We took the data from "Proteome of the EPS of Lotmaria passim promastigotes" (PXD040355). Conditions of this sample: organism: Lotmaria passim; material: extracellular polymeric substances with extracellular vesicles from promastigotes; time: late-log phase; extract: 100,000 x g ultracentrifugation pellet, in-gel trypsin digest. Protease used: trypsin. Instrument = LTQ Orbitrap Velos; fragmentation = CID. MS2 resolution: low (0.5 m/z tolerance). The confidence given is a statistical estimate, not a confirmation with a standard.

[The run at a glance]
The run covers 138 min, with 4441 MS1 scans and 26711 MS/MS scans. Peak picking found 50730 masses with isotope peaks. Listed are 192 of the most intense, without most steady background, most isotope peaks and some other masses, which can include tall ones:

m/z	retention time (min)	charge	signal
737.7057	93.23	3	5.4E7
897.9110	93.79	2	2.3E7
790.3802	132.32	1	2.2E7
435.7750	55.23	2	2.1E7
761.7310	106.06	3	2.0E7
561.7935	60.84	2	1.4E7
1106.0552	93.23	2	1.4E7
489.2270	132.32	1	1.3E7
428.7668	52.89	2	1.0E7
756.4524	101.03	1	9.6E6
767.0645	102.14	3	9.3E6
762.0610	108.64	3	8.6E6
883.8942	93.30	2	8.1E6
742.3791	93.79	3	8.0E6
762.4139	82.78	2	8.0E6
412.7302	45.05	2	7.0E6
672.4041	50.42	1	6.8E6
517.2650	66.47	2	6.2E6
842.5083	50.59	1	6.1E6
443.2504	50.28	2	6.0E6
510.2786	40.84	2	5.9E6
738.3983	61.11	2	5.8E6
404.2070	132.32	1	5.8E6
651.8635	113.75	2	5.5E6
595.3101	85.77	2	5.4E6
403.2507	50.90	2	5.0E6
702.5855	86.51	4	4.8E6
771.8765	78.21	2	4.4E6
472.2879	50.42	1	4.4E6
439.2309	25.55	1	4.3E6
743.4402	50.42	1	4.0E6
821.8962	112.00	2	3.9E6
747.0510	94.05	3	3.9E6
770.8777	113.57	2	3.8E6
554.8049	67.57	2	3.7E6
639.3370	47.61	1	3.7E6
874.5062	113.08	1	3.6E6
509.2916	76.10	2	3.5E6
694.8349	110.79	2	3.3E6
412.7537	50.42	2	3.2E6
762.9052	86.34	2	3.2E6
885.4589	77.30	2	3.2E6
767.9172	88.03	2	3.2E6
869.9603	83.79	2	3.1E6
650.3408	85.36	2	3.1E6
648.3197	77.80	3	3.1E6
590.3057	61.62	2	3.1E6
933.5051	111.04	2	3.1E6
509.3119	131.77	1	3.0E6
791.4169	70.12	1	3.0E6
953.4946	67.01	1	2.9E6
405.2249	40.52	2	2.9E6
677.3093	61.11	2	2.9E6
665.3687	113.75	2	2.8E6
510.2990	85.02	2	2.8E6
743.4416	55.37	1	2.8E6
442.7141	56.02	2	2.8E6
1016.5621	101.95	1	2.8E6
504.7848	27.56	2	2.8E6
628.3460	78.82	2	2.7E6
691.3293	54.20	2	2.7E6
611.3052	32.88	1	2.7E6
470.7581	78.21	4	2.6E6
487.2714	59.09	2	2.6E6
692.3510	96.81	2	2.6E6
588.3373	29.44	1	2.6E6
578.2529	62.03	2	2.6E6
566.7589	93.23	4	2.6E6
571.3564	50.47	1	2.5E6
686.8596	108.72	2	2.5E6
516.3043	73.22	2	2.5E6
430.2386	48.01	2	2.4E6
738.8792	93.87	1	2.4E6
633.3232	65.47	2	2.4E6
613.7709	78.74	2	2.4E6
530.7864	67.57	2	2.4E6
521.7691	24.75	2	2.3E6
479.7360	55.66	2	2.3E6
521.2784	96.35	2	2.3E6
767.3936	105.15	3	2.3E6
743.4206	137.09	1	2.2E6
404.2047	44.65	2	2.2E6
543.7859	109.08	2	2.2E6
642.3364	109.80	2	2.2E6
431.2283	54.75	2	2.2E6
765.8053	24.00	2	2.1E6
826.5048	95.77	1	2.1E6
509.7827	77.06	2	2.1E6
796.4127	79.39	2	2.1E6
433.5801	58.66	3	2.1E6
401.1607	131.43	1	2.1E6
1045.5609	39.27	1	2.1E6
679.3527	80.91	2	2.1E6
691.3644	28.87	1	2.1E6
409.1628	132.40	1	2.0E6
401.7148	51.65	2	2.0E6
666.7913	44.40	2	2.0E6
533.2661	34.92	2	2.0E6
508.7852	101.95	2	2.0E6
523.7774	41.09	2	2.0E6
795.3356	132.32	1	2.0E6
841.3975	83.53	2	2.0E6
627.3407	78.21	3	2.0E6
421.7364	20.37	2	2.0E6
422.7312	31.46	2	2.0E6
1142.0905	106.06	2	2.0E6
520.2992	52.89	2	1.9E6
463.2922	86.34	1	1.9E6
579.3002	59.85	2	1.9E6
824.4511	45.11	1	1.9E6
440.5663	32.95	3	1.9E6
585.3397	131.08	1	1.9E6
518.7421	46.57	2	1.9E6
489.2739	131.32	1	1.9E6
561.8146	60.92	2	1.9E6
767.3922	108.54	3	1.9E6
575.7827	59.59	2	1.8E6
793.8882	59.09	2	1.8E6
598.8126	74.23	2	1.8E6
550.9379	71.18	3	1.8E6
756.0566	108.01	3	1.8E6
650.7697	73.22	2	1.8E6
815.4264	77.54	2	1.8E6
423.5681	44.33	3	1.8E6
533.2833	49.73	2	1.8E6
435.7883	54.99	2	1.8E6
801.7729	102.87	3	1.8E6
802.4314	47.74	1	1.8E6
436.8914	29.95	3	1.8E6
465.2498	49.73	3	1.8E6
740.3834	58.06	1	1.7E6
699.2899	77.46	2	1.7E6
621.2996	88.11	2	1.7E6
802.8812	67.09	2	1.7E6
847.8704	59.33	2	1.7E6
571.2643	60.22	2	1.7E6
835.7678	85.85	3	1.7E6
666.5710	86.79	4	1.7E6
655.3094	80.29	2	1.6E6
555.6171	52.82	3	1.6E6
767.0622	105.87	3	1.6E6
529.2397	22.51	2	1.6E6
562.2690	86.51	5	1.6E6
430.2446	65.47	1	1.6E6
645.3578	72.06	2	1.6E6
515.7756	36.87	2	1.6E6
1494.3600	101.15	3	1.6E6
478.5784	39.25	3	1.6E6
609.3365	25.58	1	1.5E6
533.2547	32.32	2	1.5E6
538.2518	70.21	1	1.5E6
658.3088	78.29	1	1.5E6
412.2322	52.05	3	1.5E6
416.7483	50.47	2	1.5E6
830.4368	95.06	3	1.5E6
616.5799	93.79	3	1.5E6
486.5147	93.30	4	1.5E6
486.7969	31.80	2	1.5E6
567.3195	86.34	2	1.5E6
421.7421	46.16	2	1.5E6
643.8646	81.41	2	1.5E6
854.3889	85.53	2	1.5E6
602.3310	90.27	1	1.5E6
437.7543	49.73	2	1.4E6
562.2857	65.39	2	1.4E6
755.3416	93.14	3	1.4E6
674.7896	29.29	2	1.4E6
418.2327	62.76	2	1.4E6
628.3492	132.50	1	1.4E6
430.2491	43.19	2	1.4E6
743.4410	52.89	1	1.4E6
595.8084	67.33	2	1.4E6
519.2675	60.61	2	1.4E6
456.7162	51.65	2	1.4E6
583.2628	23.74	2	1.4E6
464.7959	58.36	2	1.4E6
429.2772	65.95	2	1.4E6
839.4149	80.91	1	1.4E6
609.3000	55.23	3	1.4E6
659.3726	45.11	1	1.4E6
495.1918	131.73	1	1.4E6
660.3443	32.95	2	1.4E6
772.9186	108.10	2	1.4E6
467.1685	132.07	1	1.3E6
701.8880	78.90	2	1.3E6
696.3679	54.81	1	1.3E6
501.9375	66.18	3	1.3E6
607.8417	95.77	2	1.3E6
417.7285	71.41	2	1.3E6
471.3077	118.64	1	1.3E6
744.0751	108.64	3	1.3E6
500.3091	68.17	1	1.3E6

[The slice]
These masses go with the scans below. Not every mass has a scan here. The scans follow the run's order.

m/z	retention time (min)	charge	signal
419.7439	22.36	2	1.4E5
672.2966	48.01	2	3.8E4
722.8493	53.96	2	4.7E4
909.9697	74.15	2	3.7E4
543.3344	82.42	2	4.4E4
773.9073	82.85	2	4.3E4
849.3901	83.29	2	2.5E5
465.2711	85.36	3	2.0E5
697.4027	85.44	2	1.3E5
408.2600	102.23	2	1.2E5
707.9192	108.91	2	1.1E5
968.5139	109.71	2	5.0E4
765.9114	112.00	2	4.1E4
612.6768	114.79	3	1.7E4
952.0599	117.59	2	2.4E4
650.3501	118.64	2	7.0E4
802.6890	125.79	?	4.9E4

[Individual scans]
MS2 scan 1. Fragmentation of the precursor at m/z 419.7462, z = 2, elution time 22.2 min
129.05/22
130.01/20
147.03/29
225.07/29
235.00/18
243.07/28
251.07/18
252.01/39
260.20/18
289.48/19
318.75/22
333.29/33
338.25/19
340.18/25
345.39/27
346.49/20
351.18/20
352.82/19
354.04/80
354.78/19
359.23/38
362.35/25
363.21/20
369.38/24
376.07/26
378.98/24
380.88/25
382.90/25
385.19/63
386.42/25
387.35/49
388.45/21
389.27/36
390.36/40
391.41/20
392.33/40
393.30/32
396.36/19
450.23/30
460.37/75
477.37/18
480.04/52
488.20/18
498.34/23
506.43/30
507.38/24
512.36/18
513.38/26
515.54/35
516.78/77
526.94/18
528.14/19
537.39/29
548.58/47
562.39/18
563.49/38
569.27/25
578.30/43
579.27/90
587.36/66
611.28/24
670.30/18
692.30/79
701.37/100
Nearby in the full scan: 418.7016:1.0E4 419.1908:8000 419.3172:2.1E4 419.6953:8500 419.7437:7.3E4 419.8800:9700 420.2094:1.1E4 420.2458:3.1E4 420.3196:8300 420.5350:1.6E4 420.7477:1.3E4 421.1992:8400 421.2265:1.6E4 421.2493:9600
Explained peaks: 147.03 y1; 260.20 y2; 359.23 y3; 488.20 y4; 587.36 y5; 701.37 y6; 252.01 b2; 579.27 b5; 692.30 b6; 129.05 y1-H2O; 235.00 b2-NH3; 351.18 b3 or y6^2+
Sequences that fit:
* HNVEVLK 99%

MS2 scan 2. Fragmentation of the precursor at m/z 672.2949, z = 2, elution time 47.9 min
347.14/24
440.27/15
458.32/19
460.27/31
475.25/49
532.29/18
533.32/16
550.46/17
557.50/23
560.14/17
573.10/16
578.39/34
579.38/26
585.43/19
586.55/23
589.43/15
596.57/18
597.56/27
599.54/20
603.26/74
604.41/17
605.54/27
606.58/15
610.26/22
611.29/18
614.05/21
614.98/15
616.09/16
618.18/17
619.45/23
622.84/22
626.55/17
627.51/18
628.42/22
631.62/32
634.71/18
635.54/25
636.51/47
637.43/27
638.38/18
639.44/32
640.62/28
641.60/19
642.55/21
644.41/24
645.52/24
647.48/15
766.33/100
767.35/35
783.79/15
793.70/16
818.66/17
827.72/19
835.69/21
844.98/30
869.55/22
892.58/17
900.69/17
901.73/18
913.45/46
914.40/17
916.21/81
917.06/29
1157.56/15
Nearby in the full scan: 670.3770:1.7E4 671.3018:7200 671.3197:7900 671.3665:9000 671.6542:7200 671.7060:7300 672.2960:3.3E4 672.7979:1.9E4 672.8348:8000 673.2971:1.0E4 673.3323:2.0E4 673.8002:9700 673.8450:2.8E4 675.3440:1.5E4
Explained peaks: 347.14 y3; 475.25 y4; 603.26 y5; 766.33 y6; 913.45 y7; 1157.56 y9; 622.84 y10^2+; 578.39 b5; 560.14 b5-H2O; 604.41 y5 isotope; 767.35 y6 isotope; 914.40 y7 isotope
Sequences that fit:
* VSDEFYQQGDR 95%

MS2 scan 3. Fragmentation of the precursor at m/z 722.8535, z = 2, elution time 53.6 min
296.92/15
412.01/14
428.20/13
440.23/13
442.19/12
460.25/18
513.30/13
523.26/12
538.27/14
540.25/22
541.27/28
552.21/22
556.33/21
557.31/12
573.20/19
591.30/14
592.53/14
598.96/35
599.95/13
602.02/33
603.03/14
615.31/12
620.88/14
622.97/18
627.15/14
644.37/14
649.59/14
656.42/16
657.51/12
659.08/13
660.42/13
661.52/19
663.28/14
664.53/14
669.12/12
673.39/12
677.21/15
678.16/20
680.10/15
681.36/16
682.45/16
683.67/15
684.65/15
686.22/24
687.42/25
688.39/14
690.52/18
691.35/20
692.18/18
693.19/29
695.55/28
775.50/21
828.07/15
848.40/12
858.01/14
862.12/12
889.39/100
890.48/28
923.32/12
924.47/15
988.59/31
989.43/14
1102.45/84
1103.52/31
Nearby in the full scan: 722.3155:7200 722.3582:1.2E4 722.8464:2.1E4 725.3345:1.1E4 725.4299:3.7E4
Explained peaks: 460.25 y4; 660.42 y6; 775.50 y7; 889.39 y8; 988.59 y9; 1102.45 y10; 687.42 y13^2+; 556.33 b6; 513.30 y5-H2O; 440.23 b5-NH3; 538.27 b6-H2O; 890.48 y8 isotope; 989.43 y9 isotope; 1103.52 y10 isotope
Sequences that fit:
* ADGVNVNDEAALEK 99%

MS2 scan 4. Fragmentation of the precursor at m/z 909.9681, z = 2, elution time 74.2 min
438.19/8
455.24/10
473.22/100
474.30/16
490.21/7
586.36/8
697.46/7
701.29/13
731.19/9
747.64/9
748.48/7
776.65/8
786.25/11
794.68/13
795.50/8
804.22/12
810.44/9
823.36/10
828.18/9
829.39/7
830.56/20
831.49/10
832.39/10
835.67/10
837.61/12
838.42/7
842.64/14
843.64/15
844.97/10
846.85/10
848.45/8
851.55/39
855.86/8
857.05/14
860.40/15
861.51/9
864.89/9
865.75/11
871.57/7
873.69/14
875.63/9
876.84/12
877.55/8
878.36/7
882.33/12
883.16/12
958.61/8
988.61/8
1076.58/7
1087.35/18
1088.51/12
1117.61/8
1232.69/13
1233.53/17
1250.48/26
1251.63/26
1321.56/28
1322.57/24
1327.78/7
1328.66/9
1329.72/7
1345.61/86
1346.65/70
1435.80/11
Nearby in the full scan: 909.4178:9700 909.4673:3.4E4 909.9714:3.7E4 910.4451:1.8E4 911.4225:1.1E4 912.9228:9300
Explained peaks: 473.22 y4; 586.36 y5; 701.29 y6; 1087.35 y9; 1250.48 y10; 1321.56 y11; 860.40 b8; 988.61 b9; 1117.61 b10; 1345.61 b12; 455.24 y4-H2O; 1233.53 y10-NH3; 1328.66 b12-NH3; 474.30 y4 isotope; 861.51 b8 isotope; 1088.51 y9 isotope; 1322.57 y11 isotope; 1329.72 b12-NH3 isotope; 1346.65 b12 isotope
Sequences that fit:
* LQAAIAYEQEDIPQTK selected as M+1 99%

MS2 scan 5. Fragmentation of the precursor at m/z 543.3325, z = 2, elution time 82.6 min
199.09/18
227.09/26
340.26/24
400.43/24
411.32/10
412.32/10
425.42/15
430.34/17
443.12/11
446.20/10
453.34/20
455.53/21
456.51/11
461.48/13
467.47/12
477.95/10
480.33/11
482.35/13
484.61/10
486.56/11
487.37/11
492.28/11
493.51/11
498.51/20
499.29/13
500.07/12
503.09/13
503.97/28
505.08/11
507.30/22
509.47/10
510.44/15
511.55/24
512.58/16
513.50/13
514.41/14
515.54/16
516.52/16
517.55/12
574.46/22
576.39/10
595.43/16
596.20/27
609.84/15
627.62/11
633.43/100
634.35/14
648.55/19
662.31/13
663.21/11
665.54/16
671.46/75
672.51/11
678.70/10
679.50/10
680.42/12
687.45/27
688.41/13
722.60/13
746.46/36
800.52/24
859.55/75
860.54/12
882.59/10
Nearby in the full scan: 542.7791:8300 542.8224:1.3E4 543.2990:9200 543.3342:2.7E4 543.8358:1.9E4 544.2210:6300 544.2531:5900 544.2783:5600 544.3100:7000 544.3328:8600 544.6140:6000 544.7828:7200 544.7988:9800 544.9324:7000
Explained peaks: 576.39 y6; 633.43 y7; 746.46 y8; 859.55 y9; 340.26 b3; 453.34 b4; 510.44 b5; 882.59 b9; 425.42 a4; 634.35 y7 isotope; 860.54 y9 isotope
Sequences that fit:
* LILLGDSAVGK 99%

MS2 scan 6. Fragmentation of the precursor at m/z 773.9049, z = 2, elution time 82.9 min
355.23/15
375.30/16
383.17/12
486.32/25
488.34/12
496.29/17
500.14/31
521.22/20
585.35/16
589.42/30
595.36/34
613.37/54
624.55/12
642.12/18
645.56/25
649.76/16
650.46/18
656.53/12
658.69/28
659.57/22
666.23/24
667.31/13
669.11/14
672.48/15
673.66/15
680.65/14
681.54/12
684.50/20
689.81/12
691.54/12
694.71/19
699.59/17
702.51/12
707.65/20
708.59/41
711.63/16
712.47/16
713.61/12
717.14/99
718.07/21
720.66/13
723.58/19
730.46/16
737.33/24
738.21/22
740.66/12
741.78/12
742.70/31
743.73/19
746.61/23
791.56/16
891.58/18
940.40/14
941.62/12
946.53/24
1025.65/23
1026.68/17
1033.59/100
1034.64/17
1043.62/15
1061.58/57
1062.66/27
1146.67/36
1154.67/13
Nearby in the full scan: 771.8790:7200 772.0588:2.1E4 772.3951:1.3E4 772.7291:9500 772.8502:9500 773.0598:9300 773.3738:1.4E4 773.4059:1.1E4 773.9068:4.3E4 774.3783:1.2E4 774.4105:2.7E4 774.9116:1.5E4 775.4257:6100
Explained peaks: 375.30 y3; 488.34 y4; 589.42 y5; 946.53 y9; 1033.59 y10; 1146.67 y11; 383.17 b4-H2O; 496.29 b5-H2O; 940.40 b10-H2O; 1154.67 b12-H2O; 486.32 a5; 1034.64 y10 isotope
Sequences that fit:
* GETIISNDGATILSR 99%

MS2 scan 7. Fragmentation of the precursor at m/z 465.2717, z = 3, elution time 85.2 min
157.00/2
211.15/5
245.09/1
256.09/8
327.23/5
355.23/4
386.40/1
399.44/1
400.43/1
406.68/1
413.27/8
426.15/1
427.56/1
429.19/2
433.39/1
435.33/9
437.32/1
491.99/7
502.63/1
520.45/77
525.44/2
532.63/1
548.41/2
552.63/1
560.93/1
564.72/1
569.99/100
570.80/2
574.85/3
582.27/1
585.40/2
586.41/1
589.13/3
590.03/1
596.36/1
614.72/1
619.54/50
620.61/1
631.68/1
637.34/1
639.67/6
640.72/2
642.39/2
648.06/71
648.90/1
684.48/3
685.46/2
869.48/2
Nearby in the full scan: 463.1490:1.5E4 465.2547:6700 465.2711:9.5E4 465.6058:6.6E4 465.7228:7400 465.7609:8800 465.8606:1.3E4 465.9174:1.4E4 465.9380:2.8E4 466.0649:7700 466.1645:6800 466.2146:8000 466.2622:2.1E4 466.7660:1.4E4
Explained peaks: 642.39 y6; 435.33 y9^2+; 491.99 y10^2+; 520.45 y11^2+; 569.99 y12^2+; 619.54 y13^2+; 413.27 y13^3+; 648.06 y14^2+; 157.00 b2; 256.09 b3; 355.23 b4; 574.85 b13^2+; 327.23 a4
Sequences that fit:
* VGVVGLGGLGHMAVK 99%

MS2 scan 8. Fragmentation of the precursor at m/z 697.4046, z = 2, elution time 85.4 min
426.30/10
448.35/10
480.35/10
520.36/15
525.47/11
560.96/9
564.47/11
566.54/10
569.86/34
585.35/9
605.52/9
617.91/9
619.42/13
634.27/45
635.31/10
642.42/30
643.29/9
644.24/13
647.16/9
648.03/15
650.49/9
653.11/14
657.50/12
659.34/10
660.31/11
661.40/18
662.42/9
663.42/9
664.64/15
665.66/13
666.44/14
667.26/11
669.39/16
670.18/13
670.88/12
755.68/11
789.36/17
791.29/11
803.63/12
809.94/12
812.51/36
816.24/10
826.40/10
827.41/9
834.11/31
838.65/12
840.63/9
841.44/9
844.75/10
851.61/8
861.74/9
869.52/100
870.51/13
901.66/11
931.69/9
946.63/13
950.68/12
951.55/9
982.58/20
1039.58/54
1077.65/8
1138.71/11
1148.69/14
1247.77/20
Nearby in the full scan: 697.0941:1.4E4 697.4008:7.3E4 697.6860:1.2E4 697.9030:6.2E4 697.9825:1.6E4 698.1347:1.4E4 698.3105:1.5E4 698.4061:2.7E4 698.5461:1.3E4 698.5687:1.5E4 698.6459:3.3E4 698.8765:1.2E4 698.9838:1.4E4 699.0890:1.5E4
Same neutral mass as scan 7, in a different charge state and at about the same time. Recurring here: that scan's y6, y11^2+, y12^2+, y13^2+ and y14^2+.
Explained peaks: 448.35 y4; 585.35 y5; 642.42 y6; 812.51 y8; 869.52 y9; 982.58 y10; 1039.58 y11; 520.36 y11^2+; 1138.71 y12; 569.86 y12^2+; 619.42 y13^2+; 648.03 y14^2+; 525.47 b6; 946.63 b11; 1077.65 b12; 1148.69 b13; 1247.77 b14; 564.47 b7-H2O; 643.29 y6 isotope; 870.51 y9 isotope
Sequences that fit:
* VGVVGLGGLGHMAVK 99%

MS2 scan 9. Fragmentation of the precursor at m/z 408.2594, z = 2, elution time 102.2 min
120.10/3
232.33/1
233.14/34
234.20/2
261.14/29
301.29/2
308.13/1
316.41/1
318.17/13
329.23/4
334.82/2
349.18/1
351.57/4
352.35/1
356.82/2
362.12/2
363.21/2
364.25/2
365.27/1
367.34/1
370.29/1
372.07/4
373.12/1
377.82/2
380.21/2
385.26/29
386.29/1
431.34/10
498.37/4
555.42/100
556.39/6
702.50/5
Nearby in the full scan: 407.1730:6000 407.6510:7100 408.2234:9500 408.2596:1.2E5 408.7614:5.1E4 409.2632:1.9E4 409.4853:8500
Explained peaks: 385.26 y3; 498.37 y4; 555.42 y5; 702.50 y6; 261.14 b2; 318.17 b3; 431.34 b4; 233.14 a2; 120.10 F immonium; 386.29 y3 isotope; 556.39 y5 isotope
Sequences that fit:
* LFGLPLR 45%
* LFGIPLR 45%
Mass alone cannot separate the I and L versions.

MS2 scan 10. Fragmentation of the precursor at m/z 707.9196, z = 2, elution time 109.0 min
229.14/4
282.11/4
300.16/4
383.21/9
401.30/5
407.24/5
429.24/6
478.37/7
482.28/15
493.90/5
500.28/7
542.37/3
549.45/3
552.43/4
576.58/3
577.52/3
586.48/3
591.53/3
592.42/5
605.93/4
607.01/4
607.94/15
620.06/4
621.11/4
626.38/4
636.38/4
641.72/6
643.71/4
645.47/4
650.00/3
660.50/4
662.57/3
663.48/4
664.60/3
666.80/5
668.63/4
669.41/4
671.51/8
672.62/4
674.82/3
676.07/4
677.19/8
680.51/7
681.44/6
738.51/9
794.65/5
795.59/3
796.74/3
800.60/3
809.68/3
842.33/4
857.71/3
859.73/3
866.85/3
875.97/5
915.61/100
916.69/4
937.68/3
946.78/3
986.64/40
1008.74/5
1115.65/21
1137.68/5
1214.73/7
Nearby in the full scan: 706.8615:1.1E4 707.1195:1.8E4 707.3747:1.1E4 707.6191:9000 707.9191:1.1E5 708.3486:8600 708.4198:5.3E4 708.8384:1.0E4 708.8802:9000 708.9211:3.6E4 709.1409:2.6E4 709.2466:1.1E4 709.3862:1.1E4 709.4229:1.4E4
Explained peaks: 407.24 y3; 478.37 y4; 591.53 y5; 915.61 y8; 986.64 y9; 1115.65 y10; 1214.73 y11; 607.94 y11^2+; 300.16 b3; 429.24 b4; 500.28 b5; 937.68 b9; 1008.74 b10; 282.11 b3-H2O; 482.28 b5-H2O; 1137.68 b11-H2O; 401.30 a4; 916.69 y8 isotope
Sequences that fit:
* VTVEAPINIAFIK 99%

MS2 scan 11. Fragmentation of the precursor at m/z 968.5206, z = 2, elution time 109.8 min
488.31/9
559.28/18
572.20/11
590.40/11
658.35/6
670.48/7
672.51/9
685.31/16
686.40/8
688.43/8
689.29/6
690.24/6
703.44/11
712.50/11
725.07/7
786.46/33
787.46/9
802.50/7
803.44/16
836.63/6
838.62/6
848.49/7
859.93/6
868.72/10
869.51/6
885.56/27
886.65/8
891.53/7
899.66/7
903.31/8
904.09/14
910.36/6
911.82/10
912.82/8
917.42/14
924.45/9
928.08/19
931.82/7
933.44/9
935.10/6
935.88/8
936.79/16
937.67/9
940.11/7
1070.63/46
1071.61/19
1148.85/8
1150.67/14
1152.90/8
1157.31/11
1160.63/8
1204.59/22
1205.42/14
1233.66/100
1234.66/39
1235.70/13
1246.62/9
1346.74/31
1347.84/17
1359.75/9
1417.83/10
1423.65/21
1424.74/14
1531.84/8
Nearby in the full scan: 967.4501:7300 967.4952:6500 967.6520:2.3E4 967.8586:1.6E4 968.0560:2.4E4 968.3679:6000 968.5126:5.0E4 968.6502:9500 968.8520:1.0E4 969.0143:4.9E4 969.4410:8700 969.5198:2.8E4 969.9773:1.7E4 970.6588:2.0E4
Explained peaks: 488.31 y4; 559.28 y5; 672.51 y6; 786.46 y7; 885.56 y8; 1070.63 y10; 1233.66 y11; 1346.74 y12; 1417.83 y13; 1531.84 y15; 868.72 y17^2+; 590.40 b7; 703.44 b8; 1150.67 b12; 572.20 b7-H2O; 685.31 b8-H2O; 848.49 b9-H2O; 1246.62 b13-H2O; 1359.75 b14-H2O; 686.40 b8-H2O isotope; 787.46 y7 isotope; 886.65 y8 isotope; 1071.61 y10 isotope; 1234.66 y11 isotope; 1347.84 y12 isotope
Sequences that fit:
* ISGM[+15.9949]GGAIYNAVNIAEIVK 99%

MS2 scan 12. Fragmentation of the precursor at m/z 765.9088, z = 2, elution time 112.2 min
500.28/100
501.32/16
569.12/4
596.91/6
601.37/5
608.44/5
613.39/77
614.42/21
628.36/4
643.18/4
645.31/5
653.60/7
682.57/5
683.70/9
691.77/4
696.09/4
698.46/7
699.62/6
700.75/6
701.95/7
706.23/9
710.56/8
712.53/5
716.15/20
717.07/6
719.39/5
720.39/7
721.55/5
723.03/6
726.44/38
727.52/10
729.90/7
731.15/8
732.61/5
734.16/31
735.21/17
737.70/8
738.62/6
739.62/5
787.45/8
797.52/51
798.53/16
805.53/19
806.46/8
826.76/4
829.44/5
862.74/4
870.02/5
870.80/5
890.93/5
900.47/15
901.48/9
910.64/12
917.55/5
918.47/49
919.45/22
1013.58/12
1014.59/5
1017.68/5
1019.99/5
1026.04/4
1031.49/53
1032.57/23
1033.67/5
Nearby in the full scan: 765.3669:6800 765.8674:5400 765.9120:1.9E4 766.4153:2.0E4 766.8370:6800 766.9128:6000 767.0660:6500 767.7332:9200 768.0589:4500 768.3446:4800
Explained peaks: 500.28 y4; 613.39 y5; 726.44 y6; 797.52 y7; 910.64 y8; 805.53 b8; 918.47 b9; 1031.49 b10; 787.45 b8-H2O; 900.47 b9-H2O; 1013.58 b10-H2O; 501.32 y4 isotope; 614.42 y5 isotope; 727.52 y6 isotope; 798.53 y7 isotope; 806.46 b8 isotope; 901.48 b9-H2O isotope; 919.45 b9 isotope; 1014.59 b10-H2O isotope; 1032.57 b10 isotope
Sequences that fit:
* ASFEDAIALLPEVR 90%

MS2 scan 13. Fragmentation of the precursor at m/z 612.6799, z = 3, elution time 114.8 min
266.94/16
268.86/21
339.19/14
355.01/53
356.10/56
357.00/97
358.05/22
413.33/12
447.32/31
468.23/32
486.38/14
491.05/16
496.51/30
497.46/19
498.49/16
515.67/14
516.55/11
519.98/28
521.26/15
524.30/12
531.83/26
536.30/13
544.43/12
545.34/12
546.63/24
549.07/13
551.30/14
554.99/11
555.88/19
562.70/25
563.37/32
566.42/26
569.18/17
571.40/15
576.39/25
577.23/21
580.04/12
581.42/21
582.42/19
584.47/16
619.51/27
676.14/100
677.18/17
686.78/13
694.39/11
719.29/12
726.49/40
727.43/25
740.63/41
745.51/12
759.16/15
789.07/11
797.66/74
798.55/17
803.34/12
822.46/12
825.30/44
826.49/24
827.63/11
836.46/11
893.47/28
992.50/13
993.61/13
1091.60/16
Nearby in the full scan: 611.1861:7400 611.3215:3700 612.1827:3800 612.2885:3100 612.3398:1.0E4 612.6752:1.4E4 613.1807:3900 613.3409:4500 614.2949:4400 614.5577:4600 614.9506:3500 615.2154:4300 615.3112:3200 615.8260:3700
Explained peaks: 726.49 y6; 825.30 y7; 562.70 y10^2+; 619.51 y11^2+; 676.14 y12^2+; 740.63 y13^2+; 797.66 y14^2+; 356.10 b3; 339.19 b3-NH3; 468.23 b4-NH3; 694.39 b6-NH3; 822.46 b7-H2O; 447.32 b8-H2O^2+; 413.33 y7^2+ or y11^3+; 826.49 y7 isotope
Sequences that fit:
* QINELIEAVVMPITHK selected as M+1 99%

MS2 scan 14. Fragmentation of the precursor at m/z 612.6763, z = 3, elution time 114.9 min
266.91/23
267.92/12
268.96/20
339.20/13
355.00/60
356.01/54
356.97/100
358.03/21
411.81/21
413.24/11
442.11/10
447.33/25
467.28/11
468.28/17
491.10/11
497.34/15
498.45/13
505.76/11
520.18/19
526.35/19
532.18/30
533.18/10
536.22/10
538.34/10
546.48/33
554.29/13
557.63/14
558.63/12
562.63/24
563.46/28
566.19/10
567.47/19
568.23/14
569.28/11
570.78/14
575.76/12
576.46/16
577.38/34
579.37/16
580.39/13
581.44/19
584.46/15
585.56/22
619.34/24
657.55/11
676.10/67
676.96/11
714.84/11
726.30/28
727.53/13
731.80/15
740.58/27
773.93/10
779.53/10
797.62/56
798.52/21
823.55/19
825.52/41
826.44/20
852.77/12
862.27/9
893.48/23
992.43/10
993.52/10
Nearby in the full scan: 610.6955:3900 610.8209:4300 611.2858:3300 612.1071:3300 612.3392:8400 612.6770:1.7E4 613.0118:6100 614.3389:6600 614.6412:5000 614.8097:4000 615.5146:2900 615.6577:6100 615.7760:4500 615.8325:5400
Explained peaks: 726.30 y6; 825.52 y7; 619.34 y11^2+; 676.10 y12^2+; 740.58 y13^2+; 797.62 y14^2+; 532.18 y14^3+; 505.76 b9^2+; 546.48 b10-H2O^2+; 826.44 y7 isotope
Sequences that fit:
* QINELIEAVVMPITHK selected as M+1 99%

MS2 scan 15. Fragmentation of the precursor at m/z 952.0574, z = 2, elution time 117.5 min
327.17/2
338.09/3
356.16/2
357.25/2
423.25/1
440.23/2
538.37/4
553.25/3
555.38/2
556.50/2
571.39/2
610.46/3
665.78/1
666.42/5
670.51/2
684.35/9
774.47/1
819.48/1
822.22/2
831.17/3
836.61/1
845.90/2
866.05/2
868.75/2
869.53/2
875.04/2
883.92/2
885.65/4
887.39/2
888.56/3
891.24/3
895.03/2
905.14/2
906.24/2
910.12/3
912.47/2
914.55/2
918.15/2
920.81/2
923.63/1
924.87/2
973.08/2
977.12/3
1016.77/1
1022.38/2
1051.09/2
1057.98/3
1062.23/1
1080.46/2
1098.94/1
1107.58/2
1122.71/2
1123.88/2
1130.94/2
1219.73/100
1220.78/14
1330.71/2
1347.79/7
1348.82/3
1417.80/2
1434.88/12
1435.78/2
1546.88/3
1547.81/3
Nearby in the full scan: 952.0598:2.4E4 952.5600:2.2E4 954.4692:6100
Explained peaks: 357.25 y3; 1122.71 y10; 1219.73 y11; 610.46 y11^2+; 1347.79 y12; 1434.88 y13; 831.17 y15^2+; 684.35 b6; 1546.88 b14; 1417.80 y13-NH3; 338.09 b3-H2O; 538.37 b5-H2O; 666.42 b6-H2O; 1220.78 y11 isotope; 1348.82 y12 isotope; 1435.78 y13 isotope
Sequences that fit:
* EILLSQPPLLELEAPIK 99%

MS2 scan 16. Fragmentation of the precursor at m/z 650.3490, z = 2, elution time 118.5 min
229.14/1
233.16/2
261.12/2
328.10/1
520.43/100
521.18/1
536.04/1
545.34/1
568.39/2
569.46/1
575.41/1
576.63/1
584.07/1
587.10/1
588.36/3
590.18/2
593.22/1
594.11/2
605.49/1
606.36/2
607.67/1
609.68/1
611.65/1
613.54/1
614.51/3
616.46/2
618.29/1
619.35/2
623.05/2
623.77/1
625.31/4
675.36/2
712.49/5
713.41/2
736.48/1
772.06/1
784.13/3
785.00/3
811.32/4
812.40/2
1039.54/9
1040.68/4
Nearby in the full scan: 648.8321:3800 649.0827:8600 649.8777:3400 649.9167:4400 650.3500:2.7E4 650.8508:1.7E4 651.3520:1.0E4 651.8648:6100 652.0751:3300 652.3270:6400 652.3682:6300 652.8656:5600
Explained peaks: 625.31 y5; 712.49 y6; 811.32 y7; 1039.54 y9; 520.43 y9^2+; 594.11 y10^2+; 588.36 b5; 713.41 y6 isotope; 812.40 y7 isotope; 1040.68 y9 isotope
Sequences that fit:
* LFPMVSGFFVR 99%

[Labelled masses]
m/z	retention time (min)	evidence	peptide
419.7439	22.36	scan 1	HNVEVLK
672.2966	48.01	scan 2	VSDEFYQQGDR
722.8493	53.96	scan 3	ADGVNVNDEAALEK
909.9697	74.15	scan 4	LQAAIAYEQEDIPQTK selected as M+1
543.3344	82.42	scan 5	LILLGDSAVGK
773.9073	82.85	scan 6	GETIISNDGATILSR
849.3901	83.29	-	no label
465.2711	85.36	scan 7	VGVVGLGGLGHMAVK
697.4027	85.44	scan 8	VGVVGLGGLGHMAVK
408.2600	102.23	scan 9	LFGLPLR (I or L uncertain)
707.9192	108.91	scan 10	VTVEAPINIAFIK
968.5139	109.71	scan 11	ISGM[+15.9949]GGAIYNAVNIAEIVK
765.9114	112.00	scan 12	ASFEDAIALLPEVR
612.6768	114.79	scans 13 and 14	QINELIEAVVMPITHK selected as M+1
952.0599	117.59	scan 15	EILLSQPPLLELEAPIK
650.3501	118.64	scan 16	LFPMVSGFFVR
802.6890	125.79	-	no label